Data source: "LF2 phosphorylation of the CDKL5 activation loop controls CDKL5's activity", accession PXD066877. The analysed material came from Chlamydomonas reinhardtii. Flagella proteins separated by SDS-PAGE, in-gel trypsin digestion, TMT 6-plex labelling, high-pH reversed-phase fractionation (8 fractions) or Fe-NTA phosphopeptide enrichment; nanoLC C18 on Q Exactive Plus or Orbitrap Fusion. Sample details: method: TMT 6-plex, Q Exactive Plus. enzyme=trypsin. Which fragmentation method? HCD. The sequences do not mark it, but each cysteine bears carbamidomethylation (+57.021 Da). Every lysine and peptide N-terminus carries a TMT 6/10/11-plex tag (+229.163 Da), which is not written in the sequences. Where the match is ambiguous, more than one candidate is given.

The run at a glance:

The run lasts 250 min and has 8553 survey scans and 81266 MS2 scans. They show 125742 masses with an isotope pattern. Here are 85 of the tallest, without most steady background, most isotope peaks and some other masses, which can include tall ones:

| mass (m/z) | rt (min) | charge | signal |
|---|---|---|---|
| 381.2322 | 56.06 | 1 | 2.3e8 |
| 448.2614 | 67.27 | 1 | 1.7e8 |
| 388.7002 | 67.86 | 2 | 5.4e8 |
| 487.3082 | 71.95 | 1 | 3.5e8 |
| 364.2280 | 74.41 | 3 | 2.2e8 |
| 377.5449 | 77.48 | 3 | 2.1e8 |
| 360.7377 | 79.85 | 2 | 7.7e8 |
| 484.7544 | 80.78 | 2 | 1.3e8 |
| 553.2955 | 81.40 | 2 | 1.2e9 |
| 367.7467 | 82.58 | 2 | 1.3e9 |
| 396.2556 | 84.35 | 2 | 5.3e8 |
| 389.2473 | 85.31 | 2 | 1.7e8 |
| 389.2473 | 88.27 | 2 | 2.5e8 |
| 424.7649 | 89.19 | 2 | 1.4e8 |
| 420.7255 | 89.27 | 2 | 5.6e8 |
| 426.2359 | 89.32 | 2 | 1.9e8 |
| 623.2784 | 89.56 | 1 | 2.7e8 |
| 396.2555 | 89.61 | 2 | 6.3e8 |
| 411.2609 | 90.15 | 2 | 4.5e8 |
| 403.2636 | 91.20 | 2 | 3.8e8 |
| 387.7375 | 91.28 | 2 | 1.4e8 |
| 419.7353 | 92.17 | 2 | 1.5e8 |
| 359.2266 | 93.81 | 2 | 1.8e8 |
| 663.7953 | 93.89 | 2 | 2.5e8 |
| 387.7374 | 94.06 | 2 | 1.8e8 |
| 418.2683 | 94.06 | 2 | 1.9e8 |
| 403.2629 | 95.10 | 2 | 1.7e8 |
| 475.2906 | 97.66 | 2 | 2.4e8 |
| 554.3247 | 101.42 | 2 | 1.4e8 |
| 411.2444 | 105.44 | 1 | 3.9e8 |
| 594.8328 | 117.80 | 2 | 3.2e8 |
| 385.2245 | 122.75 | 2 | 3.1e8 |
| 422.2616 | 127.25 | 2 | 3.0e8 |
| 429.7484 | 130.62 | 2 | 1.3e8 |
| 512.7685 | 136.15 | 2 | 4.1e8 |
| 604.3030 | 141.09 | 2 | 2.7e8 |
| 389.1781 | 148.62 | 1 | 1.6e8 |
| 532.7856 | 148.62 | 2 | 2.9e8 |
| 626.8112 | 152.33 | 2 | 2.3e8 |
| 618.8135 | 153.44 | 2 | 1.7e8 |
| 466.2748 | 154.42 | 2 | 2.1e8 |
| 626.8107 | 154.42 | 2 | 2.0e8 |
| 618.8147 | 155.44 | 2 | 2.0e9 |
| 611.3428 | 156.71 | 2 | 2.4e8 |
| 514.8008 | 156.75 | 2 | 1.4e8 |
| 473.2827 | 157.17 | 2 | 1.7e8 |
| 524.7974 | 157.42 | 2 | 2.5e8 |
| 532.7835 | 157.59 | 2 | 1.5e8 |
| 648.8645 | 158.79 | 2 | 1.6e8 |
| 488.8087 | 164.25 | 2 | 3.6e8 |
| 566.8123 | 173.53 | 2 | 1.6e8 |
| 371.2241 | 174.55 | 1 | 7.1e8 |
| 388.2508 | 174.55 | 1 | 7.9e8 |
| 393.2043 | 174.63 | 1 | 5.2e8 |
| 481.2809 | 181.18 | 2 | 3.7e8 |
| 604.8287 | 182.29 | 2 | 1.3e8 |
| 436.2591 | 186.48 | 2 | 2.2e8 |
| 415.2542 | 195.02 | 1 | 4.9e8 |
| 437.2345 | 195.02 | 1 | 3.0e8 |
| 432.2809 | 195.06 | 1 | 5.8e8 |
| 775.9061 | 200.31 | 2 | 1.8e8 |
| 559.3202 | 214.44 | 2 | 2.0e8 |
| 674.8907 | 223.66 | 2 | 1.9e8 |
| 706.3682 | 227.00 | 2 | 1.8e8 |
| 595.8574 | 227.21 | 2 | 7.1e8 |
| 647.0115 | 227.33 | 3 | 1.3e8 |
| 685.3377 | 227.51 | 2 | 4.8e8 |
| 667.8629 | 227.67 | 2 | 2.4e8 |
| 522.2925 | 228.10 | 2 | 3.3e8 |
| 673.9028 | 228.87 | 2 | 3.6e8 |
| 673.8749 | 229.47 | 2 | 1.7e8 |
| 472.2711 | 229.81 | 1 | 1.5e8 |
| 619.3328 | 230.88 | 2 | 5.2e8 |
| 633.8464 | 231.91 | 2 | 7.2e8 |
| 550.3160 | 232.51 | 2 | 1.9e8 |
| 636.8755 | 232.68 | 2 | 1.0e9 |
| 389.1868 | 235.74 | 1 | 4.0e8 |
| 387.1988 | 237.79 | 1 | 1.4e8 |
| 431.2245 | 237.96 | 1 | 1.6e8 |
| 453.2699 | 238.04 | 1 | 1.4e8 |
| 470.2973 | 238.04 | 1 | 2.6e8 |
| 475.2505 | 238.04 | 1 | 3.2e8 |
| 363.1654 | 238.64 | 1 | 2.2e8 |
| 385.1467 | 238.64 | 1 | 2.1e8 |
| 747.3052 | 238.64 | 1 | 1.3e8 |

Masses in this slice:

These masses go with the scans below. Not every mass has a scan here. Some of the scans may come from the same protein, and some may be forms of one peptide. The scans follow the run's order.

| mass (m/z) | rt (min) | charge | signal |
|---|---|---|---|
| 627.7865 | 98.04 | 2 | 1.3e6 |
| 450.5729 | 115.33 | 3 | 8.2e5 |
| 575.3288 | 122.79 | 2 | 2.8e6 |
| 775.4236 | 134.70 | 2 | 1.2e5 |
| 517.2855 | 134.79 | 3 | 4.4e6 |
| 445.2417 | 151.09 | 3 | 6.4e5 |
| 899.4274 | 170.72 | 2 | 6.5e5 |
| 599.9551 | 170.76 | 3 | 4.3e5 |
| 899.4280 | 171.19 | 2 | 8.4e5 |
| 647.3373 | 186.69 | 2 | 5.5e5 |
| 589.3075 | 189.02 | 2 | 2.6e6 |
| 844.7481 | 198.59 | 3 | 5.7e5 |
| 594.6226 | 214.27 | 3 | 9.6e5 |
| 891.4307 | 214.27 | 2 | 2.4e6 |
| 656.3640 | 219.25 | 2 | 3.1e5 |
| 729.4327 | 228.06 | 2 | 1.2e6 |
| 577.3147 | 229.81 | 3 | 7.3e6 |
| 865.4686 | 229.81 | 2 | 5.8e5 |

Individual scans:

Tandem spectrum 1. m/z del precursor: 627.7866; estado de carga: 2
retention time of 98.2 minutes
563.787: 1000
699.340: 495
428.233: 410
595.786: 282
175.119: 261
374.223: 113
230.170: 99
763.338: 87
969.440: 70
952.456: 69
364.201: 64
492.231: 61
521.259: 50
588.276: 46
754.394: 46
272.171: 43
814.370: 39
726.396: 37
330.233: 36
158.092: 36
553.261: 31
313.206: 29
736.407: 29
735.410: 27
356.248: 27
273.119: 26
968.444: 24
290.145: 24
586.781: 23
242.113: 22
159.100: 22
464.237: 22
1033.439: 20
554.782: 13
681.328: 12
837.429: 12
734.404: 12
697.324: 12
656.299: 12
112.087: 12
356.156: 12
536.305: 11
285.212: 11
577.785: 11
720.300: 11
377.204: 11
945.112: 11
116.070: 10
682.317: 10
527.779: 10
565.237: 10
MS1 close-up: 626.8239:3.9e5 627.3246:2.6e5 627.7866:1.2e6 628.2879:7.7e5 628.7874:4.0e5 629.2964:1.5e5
Suggested sequence: M(ox)DPTQM(ox)DR - 90%
From: Uncharacterized protein (CHLRE_11g468850v5, A0A2K3D882)
Fragment ions: 112.087: imm(R-NH3); 158.092: y1-NH3; 175.119: y1; 230.170: intact tag; 273.119: y2-NH3; 290.145: y2; 377.204: b1; 428.233: b2-CH4SO; 464.237: a2; 492.231: b2; 565.237: y4; 595.786: p-CH4SO++; 699.340: y6-CH4SO; 754.394: b5-CH4SO; 763.338: y6; 814.370: y7-CH4SO

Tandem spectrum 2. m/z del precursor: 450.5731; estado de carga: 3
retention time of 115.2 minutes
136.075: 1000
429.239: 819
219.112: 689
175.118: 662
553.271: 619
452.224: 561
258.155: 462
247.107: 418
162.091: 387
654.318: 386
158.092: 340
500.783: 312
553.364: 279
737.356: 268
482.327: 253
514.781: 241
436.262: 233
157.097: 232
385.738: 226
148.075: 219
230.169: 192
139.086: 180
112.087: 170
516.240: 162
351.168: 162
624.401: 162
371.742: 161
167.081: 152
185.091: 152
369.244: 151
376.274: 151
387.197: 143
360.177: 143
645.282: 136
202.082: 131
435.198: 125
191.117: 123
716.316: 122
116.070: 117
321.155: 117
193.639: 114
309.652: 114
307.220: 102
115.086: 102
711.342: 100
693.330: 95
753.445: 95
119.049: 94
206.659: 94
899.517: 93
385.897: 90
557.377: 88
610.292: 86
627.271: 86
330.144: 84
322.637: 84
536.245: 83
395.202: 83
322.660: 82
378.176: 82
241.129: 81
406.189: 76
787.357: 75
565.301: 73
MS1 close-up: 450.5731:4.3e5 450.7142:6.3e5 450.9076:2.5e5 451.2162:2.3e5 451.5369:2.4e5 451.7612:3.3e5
Suggested sequence: RLAAEEEM(ox)R - 99%
From: Uncharacterized protein (CHLRE_11g468850v5, A0A2K3D882)
Fragment ions: 112.087: imm(R-NH3); 158.092: y1-NH3; 175.118: y1; 193.639: b1++; 230.169: intact tag; 258.155: y2-CH4SO; 385.738: b5++; 387.197: y3-CH4SO; 429.239: p-CH4SO+++; 482.327: b2-NH3; 514.781: b7++; 516.240: y4-CH4SO; 553.364: b3-NH3; 624.401: b4-NH3; 645.282: y5-CH4SO; 716.316: y6-CH4SO; 753.445: b5-NH3; 787.357: y7-CH4SO; 899.517: b6

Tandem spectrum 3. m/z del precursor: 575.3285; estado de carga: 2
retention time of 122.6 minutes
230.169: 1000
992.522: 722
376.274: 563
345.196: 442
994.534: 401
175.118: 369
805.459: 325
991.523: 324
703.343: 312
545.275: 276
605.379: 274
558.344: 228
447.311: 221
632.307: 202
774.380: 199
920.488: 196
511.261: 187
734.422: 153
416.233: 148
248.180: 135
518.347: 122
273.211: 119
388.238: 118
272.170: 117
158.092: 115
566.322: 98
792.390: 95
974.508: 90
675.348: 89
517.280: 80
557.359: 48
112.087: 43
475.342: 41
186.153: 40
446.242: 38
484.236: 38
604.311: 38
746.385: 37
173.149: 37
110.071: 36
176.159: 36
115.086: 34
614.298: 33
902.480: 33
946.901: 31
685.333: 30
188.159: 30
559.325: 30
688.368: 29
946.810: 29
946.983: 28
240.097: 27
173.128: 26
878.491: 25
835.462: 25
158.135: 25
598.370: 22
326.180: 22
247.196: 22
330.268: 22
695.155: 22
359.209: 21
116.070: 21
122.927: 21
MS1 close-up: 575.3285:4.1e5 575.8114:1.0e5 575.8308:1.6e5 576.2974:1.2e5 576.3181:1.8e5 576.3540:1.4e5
Suggested sequence: DAESAAK - 99%
From: Polyadenylate-binding protein (CHLRE_01g039300v5, A0A2K3E7A5)
Fragment ions: 230.169: intact tag; 345.196: b1; 376.274: y1; 388.238: a2; 416.233: b2; 447.311: y2; 517.280: a3; 518.347: y3; 545.275: b3; 566.322: p-H2O++; 604.311: a4; 605.379: y4; 614.298: b4-H2O; 632.307: b4; 675.348: a5; 685.333: b5-H2O; 703.343: b5; 734.422: y5; 746.385: a6; 774.380: b6; 805.459: y6

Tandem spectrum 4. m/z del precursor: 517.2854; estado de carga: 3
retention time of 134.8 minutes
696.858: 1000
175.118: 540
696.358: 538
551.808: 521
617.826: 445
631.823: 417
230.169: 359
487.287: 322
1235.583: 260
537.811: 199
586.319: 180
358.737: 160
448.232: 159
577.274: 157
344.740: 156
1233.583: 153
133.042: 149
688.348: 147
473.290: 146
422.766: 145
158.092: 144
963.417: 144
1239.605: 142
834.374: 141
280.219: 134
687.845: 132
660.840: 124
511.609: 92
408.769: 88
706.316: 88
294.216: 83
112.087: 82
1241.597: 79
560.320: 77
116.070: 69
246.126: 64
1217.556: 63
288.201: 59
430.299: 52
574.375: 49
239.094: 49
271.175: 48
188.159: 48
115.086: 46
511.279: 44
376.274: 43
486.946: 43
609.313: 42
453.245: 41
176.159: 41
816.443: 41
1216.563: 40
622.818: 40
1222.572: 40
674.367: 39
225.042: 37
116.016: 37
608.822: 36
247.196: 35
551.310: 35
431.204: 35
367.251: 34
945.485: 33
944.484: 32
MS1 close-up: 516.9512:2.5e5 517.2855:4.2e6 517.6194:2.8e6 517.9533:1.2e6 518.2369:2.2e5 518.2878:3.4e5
Suggested sequence: KEQEECIR - 99%
From: non-specific serine/threonine protein kinase (CHLRE_05g232750v5, Q6UPR2)
Fragment ions: 112.087: imm(R-NH3); 133.042: imm(C(cam)); 158.092: y1-NH3; 175.118: y1; 230.169: intact tag; 271.175: y2-NH3; 288.201: y2; 294.216: b1++; 358.737: b2++; 422.766: b3++; 431.204: y3-NH3; 448.232: y3; 487.287: b4++; 511.279: p-H2O+++; 511.609: p-NH3+++; 551.808: b5++; 577.274: y4; 622.818: b6-H2O++; 631.823: b6++; 706.316: y5; 834.374: y6; 963.417: y7

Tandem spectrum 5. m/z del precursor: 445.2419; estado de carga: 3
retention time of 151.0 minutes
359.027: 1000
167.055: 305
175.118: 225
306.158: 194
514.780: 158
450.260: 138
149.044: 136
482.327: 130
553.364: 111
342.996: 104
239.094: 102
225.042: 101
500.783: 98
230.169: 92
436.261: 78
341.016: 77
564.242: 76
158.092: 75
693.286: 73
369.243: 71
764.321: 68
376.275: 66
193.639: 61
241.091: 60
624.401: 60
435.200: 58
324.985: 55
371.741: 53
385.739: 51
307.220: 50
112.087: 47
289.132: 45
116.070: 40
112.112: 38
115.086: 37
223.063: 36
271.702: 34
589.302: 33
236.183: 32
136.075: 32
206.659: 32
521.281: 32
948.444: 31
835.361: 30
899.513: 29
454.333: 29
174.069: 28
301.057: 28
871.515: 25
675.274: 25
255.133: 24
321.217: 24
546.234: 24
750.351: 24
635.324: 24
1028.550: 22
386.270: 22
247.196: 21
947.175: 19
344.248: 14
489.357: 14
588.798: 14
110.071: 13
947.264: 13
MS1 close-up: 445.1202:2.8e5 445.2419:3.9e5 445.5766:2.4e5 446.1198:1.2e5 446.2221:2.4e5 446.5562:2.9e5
Compared with scan 2, this peptide measures about 15.99 Da lighter. The peaks in common include that scan's b1++, b5++, b6, b7++ and y1.
Suggested sequence: RLAAEEEMR - 99%
From: Uncharacterized protein (CHLRE_11g468850v5, A0A2K3D882)
Fragment ions: 112.087: imm(R-NH3); 158.092: y1-NH3; 175.118: y1; 193.639: b1++; 230.169: intact tag; 289.132: y2-NH3; 306.158: y2; 321.217: b4++; 385.739: b5++; 386.270: b1; 435.200: y3; 450.260: b6++; 482.327: b2-NH3; 514.780: b7++; 546.234: y4-H2O; 553.364: b3-NH3; 564.242: y4; 624.401: b4-NH3; 675.274: y5-H2O; 693.286: y5; 764.321: y6; 835.361: y7; 871.515: a6; 899.513: b6; 948.444: y8; 1028.550: b7

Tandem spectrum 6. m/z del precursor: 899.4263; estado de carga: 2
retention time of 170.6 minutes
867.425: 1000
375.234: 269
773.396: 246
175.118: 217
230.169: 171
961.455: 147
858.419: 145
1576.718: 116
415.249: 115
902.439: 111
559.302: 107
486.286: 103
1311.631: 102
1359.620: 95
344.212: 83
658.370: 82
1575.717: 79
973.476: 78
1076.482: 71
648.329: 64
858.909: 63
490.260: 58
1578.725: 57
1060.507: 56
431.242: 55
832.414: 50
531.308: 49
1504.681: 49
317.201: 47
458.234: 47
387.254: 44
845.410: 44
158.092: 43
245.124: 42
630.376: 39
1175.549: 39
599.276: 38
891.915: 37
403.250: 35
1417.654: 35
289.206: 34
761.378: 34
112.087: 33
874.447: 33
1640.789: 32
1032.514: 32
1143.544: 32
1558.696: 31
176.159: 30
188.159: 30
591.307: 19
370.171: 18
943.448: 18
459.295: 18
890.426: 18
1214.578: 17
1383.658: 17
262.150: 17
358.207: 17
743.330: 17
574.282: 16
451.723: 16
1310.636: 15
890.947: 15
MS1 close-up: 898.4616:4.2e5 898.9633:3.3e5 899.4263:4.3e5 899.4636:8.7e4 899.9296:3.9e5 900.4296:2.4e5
Suggested sequence: SNQVDEASM(ox)TDLSR - 99%
From: non-specific serine/threonine protein kinase (CHLRE_05g232750v5, Q6UPR2)
Fragment ions: 112.087: imm(R-NH3); 158.092: y1-NH3; 175.118: y1; 230.169: intact tag; 245.124: y2-NH3; 262.150: y2; 289.206: a1; 317.201: b1; 358.207: y3-NH3; 375.234: y3; 403.250: a2; 431.242: b2; 490.260: y4; 531.308: a3; 559.302: b3; 574.282: y5-NH3; 591.307: y5; 630.376: a4; 658.370: b4; 761.378: y7-CH4SO; 773.396: b5; 832.414: y8-CH4SO; 867.425: p-CH4SO++; 874.447: a6; 890.426: p-H2O++; 902.439: b6; 961.455: y9-CH4SO; 973.476: b7; 1032.514: a8; 1060.507: b8; 1076.482: y10-CH4SO; 1143.544: b9-CH4SO; 1175.549: y11-CH4SO; 1359.620: b11-CH4SO; 1417.654: y13-CH4SO

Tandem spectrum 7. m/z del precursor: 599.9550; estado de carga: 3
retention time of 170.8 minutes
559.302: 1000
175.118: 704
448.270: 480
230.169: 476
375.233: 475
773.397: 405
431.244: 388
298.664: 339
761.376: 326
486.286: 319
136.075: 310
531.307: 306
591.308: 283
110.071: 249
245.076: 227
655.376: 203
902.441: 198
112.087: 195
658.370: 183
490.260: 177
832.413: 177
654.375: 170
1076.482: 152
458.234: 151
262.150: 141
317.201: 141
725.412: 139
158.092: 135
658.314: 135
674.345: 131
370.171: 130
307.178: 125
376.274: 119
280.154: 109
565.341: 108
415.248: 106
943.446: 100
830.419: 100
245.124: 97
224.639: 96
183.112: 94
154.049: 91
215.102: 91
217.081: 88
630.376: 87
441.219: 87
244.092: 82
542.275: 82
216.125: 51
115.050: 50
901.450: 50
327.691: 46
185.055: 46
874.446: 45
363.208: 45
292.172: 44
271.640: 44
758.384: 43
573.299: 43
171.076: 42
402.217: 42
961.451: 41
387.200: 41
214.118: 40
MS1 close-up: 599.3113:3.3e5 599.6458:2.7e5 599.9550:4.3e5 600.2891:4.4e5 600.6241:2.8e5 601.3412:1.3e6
The same neutral mass as scan 6, at another charge and at about the same time. Shared peaks include that scan's b4, b5, b6, y1, y2, y3, y4 and y5.
Suggested sequence: SNQVDEASM(ox)TDLSR - 99%
From: non-specific serine/threonine protein kinase (CHLRE_05g232750v5, Q6UPR2)
Fragment ions: 112.087: imm(R-NH3); 158.092: y1-NH3; 175.118: y1; 215.102: int VD; 217.081: int TD; 230.169: intact tag; 245.076: int DE; 245.124: y2-NH3; 262.150: y2; 317.201: b1; 375.233: y3; 431.244: b2; 490.260: y4; 531.307: a3; 542.275: b3-NH3; 559.302: b3; 573.299: y5-H2O; 591.308: y5; 630.376: a4; 658.370: b4; 674.345: y6-CH4SO; 761.376: y7-CH4SO; 773.397: b5; 832.413: y8-CH4SO; 874.446: a6; 902.441: b6; 961.451: y9-CH4SO; 1076.482: y10-CH4SO
Probably co-isolated: NAAPAAAGGEVAEAPDR/3 at m/z 599.31, with 387.200: y3; 415.248: b2; 458.234: y4; 486.286: b3; 654.375: b5; 658.314: y6; 725.412: b6; 943.446: y9

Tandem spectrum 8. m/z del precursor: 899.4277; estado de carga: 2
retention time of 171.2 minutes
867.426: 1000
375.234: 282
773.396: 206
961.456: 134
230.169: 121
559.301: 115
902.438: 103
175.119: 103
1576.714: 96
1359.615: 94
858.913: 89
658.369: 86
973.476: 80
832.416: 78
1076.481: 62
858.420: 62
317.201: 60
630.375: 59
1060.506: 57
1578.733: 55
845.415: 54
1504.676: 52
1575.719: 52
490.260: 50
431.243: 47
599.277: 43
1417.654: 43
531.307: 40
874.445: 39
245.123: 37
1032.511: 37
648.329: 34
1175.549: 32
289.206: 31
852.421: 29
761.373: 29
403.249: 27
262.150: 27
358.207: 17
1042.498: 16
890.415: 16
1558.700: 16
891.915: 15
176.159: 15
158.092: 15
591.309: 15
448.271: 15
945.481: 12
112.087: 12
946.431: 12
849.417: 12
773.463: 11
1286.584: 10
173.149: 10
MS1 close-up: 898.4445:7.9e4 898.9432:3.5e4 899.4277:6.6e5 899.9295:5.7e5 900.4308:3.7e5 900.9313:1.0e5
Same neutral mass as scan 7, in a different charge state and at about the same time. Shared peaks include that scan's b4, b5, b6, y1, y2, y3, y4 and y5.
Suggested sequence: SNQVDEASM(ox)TDLSR - 99%
From: non-specific serine/threonine protein kinase (CHLRE_05g232750v5, Q6UPR2)
Fragment ions: 112.087: imm(R-NH3); 158.092: y1-NH3; 175.119: y1; 230.169: intact tag; 245.123: y2-NH3; 262.150: y2; 289.206: a1; 317.201: b1; 358.207: y3-NH3; 375.234: y3; 403.249: a2; 431.243: b2; 490.260: y4; 531.307: a3; 559.301: b3; 591.309: y5; 630.375: a4; 658.369: b4; 761.373: y7-CH4SO; 773.396: b5; 832.416: y8-CH4SO; 867.426: p-CH4SO++; 874.445: a6; 890.415: p-H2O++; 902.438: b6; 945.481: a7; 961.456: y9-CH4SO; 973.476: b7; 1032.511: a8; 1042.498: b8-H2O; 1060.506: b8; 1076.481: y10-CH4SO; 1175.549: y11-CH4SO; 1359.615: b11-CH4SO; 1417.654: y13-CH4SO

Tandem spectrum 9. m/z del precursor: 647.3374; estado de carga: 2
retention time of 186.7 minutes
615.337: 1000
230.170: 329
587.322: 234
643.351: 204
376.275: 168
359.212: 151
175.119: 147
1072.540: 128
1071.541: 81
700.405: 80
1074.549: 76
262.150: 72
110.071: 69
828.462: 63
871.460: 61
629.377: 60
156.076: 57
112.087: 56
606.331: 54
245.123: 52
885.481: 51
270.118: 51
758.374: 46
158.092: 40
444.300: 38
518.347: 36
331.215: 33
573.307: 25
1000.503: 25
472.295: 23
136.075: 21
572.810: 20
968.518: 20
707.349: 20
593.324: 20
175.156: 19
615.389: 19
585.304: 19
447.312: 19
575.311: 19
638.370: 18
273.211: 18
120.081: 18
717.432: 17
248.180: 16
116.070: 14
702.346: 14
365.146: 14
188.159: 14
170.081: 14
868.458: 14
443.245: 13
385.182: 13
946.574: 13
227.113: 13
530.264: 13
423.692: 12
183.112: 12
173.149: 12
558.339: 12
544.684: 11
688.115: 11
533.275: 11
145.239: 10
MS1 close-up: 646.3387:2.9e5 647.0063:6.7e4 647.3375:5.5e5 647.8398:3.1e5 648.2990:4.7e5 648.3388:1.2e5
Suggested sequence: EIDLQGM(ox)SR - 99%
From: non-specific serine/threonine protein kinase (CHLRE_05g232750v5, Q6UPR2)
Fragment ions: 112.087: imm(R-NH3); 158.092: y1-NH3; 175.119: y1; 230.170: intact tag; 245.123: y2-NH3; 262.150: y2; 331.215: a1; 359.212: b1; 444.300: a2; 472.295: b2; 530.264: y5-CH4SO; 587.322: b3; 615.337: p-CH4SO++; 643.351: y6-CH4SO; 700.405: b4; 707.349: y6; 758.374: y7-CH4SO; 828.462: b5; 868.458: b6-NH3; 871.460: y8-CH4SO; 885.481: b6; 968.518: b7-CH4SO

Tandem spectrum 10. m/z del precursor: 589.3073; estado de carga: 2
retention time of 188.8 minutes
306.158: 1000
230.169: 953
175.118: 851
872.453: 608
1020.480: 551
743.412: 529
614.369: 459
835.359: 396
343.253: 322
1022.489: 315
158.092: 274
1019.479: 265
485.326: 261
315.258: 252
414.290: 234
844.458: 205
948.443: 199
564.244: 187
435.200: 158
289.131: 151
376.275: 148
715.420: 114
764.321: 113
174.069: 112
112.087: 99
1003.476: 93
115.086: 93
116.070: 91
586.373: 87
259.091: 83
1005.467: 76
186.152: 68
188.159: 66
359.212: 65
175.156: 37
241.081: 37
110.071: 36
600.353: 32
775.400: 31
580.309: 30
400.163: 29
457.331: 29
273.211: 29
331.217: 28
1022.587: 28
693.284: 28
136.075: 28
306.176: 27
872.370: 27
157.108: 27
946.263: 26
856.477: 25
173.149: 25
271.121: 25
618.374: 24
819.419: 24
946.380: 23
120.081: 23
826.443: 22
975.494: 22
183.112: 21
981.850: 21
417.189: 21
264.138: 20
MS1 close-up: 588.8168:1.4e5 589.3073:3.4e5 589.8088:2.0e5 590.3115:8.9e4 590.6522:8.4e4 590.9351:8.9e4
Compared with scan 5, the neutral mass is about 156.10 Da lighter. Recurring here: scan 5's y1, y2, y3, y4, y5, y6 and y7. Moved by the same mass: that scan's b6 to 743.412 (b5 here), b7 to 872.453 (b6 here).
Suggested sequence: LAAEEEMR - 99%
From: Uncharacterized protein (CHLRE_11g468850v5, A0A2K3D882)
Fragment ions: 112.087: imm(R-NH3); 157.108: y1-H2O; 158.092: y1-NH3; 175.118: y1; 230.169: intact tag; 241.081: int EE-H2O; 259.091: int EE; 289.131: y2-NH3; 306.158: y2; 315.258: a1; 343.253: b1; 414.290: b2; 417.189: y3-H2O; 435.200: y3; 457.331: a3; 485.326: b3; 564.244: y4; 586.373: a4; 614.369: b4; 693.284: y5; 715.420: a5; 743.412: b5; 764.321: y6; 835.359: y7; 844.458: a6; 872.453: b6

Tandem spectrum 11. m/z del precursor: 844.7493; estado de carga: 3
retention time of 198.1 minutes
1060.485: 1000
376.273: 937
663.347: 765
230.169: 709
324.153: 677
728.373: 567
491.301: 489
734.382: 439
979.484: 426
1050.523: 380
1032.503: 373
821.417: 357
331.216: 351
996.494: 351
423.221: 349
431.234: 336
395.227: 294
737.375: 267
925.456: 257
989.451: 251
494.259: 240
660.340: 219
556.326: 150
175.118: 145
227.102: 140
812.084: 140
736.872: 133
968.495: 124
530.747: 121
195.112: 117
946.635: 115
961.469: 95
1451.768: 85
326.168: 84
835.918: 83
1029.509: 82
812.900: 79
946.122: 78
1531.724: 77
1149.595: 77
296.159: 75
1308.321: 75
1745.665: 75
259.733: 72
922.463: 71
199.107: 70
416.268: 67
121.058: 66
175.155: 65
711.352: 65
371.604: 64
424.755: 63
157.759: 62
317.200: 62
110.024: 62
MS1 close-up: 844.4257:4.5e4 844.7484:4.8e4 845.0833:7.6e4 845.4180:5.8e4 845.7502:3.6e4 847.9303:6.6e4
Suggested sequence: TPQGDM(ox)NAPPEVAGTSAGDDK - 99%
From: non-specific serine/threonine protein kinase (CHLRE_05g232750v5, Q6UPR2)
Fragment ions: 195.112: int PP; 199.107: int PE-CO; 227.102: int PE; 230.169: intact tag; 324.153: int PPE; 326.168: int PEV; 331.216: b1; 376.273: y1; 423.221: int PPEV; 491.301: y2; 494.259: int PPEVA; 556.326: b3; 663.347: y4; 711.352: b5-NH3; 728.373: b5; 734.382: y5; 736.872: y13++; 821.417: y6; 922.463: y7; 925.456: b7-CH4SO; 961.469: y8-H2O; 979.484: y8; 989.451: b7; 996.494: b8-CH4SO; 1032.503: y9-H2O; 1050.523: y9; 1060.485: b8; 1149.595: y10

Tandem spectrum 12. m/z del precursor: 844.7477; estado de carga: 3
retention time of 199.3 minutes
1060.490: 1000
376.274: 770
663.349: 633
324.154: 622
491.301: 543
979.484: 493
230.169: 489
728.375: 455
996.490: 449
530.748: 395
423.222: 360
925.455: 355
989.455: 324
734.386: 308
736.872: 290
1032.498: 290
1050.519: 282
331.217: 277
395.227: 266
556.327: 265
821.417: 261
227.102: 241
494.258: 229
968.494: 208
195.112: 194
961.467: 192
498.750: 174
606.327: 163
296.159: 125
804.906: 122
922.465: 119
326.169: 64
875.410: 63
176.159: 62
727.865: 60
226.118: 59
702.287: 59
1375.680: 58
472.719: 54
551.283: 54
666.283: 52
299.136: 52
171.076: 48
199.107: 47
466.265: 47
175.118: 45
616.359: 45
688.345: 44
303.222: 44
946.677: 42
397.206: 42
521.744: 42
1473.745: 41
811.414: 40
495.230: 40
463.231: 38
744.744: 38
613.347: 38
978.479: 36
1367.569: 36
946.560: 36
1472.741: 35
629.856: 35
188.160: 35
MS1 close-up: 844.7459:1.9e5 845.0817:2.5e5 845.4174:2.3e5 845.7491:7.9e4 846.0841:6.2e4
Same precursor as scan 11. The peaks in common include scan 11's y2, y4, y5, y6, y7, y8, y9 and y13++.
Suggested sequence: TPQGDM(ox)NAPPEVAGTSAGDDK - 99%
From: non-specific serine/threonine protein kinase (CHLRE_05g232750v5, Q6UPR2)
Fragment ions: 195.112: int PP; 199.107: int PE-CO; 226.118: int PQ; 227.102: int PE; 230.169: intact tag; 303.222: a1; 324.154: int PPE; 326.169: int PEV; 331.217: b1; 376.274: y1; 397.206: int PEVA; 423.222: int PPEV; 491.301: y2; 494.258: int PPEVA; 551.283: int PPEVAG; 556.327: b3; 606.327: y3; 613.347: b4; 663.349: y4; 688.345: y12++; 727.865: y13-H2O++; 728.375: b5; 734.386: y5; 736.872: y13++; 811.414: b6-CH4SO; 821.417: y6; 875.410: b6; 922.465: y7; 925.455: b7-CH4SO; 961.467: y8-H2O; 979.484: y8; 989.455: b7; 996.490: b8-CH4SO; 1032.498: a8; 1050.519: y9; 1060.490: b8; 1375.680: y12; 1472.741: y13; 1473.745: y13 isotope

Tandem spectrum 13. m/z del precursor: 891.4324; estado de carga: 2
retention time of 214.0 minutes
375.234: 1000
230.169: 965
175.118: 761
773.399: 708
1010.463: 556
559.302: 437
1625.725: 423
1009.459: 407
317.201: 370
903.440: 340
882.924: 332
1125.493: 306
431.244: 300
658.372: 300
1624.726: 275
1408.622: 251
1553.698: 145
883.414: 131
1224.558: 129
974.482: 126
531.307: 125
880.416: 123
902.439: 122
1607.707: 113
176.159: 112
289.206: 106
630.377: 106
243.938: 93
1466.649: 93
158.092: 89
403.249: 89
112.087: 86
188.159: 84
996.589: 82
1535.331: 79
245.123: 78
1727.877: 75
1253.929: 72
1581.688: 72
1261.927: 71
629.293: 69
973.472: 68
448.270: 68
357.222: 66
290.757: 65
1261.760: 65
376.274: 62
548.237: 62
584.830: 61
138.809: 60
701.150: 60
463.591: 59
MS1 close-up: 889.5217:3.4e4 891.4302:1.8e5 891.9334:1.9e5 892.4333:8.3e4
Compared with scan 6, this peptide measures about 15.99 Da lighter. Shared peaks include that scan's b2, b3, b4, b5, b6, b7, y1 and y3.
Suggested sequence: SNQVDEASMTDLSR - 99%
From: non-specific serine/threonine protein kinase (CHLRE_05g232750v5, Q6UPR2)
Fragment ions: 112.087: imm(R-NH3); 158.092: y1-NH3; 175.118: y1; 230.169: intact tag; 245.123: y2-NH3; 289.206: a1; 317.201: b1; 357.222: y3-H2O; 375.234: y3; 403.249: a2; 431.244: b2; 531.307: a3; 559.302: b3; 630.377: a4; 658.372: b4; 773.399: b5; 880.416: y8; 902.439: b6; 973.472: b7; 1009.459: y9

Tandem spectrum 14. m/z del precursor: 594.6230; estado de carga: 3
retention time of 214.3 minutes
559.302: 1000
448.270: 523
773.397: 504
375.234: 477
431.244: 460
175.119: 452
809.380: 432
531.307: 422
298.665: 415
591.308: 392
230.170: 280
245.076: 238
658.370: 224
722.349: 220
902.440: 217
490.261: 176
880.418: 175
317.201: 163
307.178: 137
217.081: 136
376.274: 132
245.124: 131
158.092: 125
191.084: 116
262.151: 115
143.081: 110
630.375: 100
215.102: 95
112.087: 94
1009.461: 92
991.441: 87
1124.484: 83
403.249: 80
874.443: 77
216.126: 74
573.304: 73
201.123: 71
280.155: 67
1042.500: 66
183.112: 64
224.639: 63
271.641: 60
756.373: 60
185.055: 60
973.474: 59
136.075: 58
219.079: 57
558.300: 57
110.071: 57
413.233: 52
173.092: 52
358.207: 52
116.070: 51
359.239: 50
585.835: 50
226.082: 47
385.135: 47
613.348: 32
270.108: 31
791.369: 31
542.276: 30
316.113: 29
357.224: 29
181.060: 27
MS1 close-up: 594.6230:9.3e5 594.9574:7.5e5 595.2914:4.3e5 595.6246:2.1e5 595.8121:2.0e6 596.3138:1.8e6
The same neutral mass as scan 13, at another charge and at about the same time. The peaks in common include scan 13's b4, b5, b6, b7, y1, y3, y8 and y9.
Suggested sequence: SNQVDEASMTDLSR - 99%
From: non-specific serine/threonine protein kinase (CHLRE_05g232750v5, Q6UPR2)
Fragment ions: 112.087: imm(R-NH3); 158.092: y1-NH3; 175.119: y1; 183.112: int LS-H2O; 191.084: int SM-CO; 201.123: int LS; 215.102: int VD; 217.081: int TD; 219.079: int SM; 230.170: intact tag; 245.076: int DE; 245.124: y2-NH3; 262.151: y2; 316.113: int DEA; 317.201: b1; 357.224: y3-H2O; 358.207: y3-NH3; 375.234: y3; 403.249: a2; 413.233: b2-H2O; 431.244: b2; 490.261: y4; 531.307: a3; 542.276: b3-NH3; 559.302: b3; 591.308: y5; 630.375: a4; 658.370: b4; 722.349: y6; 756.373: b5-NH3; 773.397: b5; 791.369: y7-H2O; 809.380: y7; 874.443: a6; 880.418: y8; 902.440: b6; 973.474: b7; 991.441: y9-H2O; 1009.461: y9; 1042.500: b8-H2O; 1124.484: y10

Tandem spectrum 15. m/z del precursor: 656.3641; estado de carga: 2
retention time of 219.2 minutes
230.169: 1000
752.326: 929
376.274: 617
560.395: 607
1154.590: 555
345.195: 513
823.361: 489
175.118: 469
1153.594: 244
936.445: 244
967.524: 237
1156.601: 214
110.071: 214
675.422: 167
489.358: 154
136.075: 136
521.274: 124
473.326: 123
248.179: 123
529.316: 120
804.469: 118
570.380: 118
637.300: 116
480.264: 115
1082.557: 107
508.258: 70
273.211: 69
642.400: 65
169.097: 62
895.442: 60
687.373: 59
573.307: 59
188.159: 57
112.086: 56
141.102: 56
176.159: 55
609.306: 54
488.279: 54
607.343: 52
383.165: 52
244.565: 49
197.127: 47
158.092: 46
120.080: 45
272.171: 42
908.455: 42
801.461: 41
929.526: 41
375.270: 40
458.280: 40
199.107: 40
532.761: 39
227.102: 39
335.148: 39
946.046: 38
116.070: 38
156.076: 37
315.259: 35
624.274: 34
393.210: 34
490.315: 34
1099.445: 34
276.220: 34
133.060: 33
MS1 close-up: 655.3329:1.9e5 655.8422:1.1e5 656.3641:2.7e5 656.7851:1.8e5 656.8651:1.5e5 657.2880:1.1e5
Suggested sequence: DYEDAIK - 99%
From: Dynein axonemal assembly factor 4 (CHLRE_11g467560v5, A0A2K3D798)
Fragment ions: 136.075: imm(Y); 230.169: intact tag; 345.195: b1; 376.274: y1; 480.264: a2; 489.358: y2; 508.258: b2; 560.395: y3; 609.306: a3; 637.300: b3; 675.422: y4; 752.326: b4; 804.469: y5; 823.361: b5; 908.455: a6; 936.445: b6; 967.524: y6

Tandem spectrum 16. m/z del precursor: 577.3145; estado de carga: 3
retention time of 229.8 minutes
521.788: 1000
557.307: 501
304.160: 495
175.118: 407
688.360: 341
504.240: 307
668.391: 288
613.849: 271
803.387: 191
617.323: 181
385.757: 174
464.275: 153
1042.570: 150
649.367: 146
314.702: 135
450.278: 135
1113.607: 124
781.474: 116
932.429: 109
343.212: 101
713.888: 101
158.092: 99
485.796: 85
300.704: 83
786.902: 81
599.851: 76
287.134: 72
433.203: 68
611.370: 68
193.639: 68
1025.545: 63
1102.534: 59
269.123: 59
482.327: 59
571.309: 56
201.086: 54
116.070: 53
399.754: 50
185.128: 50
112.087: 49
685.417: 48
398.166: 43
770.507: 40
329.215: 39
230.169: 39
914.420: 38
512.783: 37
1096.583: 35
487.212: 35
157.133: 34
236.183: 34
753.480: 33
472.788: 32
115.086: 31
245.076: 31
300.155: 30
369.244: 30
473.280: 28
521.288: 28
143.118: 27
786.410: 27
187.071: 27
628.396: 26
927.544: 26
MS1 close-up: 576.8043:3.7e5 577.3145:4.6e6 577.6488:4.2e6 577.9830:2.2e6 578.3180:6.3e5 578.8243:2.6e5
Suggested sequence: RLEGLEDALAEER - 99%
From: Uncharacterized protein (CHLRE_11g468850v5, A0A2K3D882)
Fragment ions: 112.087: imm(R-NH3); 157.133: int AL-CO; 158.092: y1-NH3; 175.118: y1; 185.128: int AL; 187.071: int EG; 193.639: b1++; 201.086: int AE; 230.169: intact tag; 245.076: int ED; 287.134: y2-NH3; 300.155: int LEG; 304.160: y2; 314.702: b3++; 343.212: b4++; 399.754: b5++; 433.203: y3; 464.275: b6++; 482.327: b2-NH3; 487.212: y4-NH3; 504.240: y4; 512.783: b7-H2O++; 521.788: b7++; 557.307: b8++; 571.309: p-H2O+++; 611.370: b3-NH3; 613.849: b9++; 617.323: y5; 628.396: b3; 649.367: b10++; 668.391: b4-NH3; 685.417: b4; 688.360: y6; 713.888: b11++; 781.474: b5-NH3; 803.387: y7; 914.420: y8-H2O; 927.544: b6; 932.429: y8; 1025.545: b7-NH3; 1042.570: b7; 1096.583: b8-NH3; 1102.534: y10; 1113.607: b8

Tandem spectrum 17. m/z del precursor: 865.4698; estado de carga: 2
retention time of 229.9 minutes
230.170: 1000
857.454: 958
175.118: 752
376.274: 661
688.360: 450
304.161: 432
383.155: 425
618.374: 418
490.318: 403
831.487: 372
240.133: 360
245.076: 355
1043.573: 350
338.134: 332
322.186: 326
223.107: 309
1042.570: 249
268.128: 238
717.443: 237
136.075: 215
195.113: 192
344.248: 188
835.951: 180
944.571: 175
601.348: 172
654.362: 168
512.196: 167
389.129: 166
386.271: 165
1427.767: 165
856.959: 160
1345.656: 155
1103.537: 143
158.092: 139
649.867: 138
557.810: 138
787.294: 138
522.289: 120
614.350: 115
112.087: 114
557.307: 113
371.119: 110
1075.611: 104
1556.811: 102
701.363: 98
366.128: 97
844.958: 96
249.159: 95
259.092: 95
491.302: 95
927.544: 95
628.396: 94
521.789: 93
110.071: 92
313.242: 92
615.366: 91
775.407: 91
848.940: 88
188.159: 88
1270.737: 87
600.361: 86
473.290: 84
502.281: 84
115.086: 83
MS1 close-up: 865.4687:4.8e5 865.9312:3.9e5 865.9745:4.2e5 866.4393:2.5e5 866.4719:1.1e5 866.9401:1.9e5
The same neutral mass as scan 16, in a different charge state and at about the same time. Shared peaks include that scan's b3, b6, b7, b7++, b8++, y1, y2 and y6.
Suggested sequence: RLEGLEDALAEER - 99%
From: Uncharacterized protein (CHLRE_11g468850v5, A0A2K3D882)
Fragment ions: 112.087: imm(R-NH3); 158.092: y1-NH3; 175.118: y1; 230.170: intact tag; 304.161: y2; 386.271: b1; 521.789: b7++; 522.289: b7++ isotope; 557.307: b8++; 557.810: b8++ isotope; 628.396: b3; 688.360: y6; 856.959: p-NH3++; 927.544: b6; 1042.570: b7

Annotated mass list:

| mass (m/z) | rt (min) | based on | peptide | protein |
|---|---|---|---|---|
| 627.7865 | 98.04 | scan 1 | M(ox)DPTQM(ox)DR | Uncharacterized protein (A0A2K3D882) |
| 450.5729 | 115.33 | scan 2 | RLAAEEEM(ox)R | Uncharacterized protein (A0A2K3D882) |
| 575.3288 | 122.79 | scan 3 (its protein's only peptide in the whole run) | DAESAAK | Polyadenylate-binding protein (A0A2K3E7A5) (rests on one peptide) |
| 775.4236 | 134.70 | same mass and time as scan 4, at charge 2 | KEQEECIR | non-specific serine/threonine protein kinase (Q6UPR2) |
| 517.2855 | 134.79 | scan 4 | KEQEECIR | non-specific serine/threonine protein kinase (Q6UPR2) |
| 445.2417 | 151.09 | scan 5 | RLAAEEEMR | Uncharacterized protein (A0A2K3D882) |
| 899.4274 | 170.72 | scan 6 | SNQVDEASM(ox)TDLSR | non-specific serine/threonine protein kinase (Q6UPR2) |
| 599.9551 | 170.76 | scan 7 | SNQVDEASM(ox)TDLSR | non-specific serine/threonine protein kinase (Q6UPR2) |
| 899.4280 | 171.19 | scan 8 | SNQVDEASM(ox)TDLSR | non-specific serine/threonine protein kinase (Q6UPR2) |
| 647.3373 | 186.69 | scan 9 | EIDLQGM(ox)SR | non-specific serine/threonine protein kinase (Q6UPR2) |
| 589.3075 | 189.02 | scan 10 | LAAEEEMR | Uncharacterized protein (A0A2K3D882) |
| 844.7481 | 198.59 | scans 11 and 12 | TPQGDM(ox)NAPPEVAGTSAGDDK | non-specific serine/threonine protein kinase (Q6UPR2) |
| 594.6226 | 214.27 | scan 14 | SNQVDEASMTDLSR | non-specific serine/threonine protein kinase (Q6UPR2) |
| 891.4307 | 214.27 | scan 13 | SNQVDEASMTDLSR | non-specific serine/threonine protein kinase (Q6UPR2) |
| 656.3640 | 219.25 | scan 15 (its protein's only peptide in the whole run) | DYEDAIK | Dynein axonemal assembly factor 4 (A0A2K3D798) (rests on one peptide) |
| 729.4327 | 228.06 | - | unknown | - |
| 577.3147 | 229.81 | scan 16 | RLEGLEDALAEER | Uncharacterized protein (A0A2K3D882) |
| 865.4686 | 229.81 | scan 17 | RLEGLEDALAEER | Uncharacterized protein (A0A2K3D882) |

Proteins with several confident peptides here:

- Scans 1, 2, 5, 10, 16 and 17: 4 peptides of Uncharacterized protein (CHLRE_11g468850v5, A0A2K3D882). These scans cover residues 1-8, 115-127 and 130-138 of its 150 residues.
- Scans 4, 6, 7, 8, 9, 11, 12, 13 and 14: 4 peptides of non-specific serine/threonine protein kinase (CHLRE_05g232750v5, Q6UPR2). These scans cover residues 39-55, 300-320 and 482-495 of its 525 residues.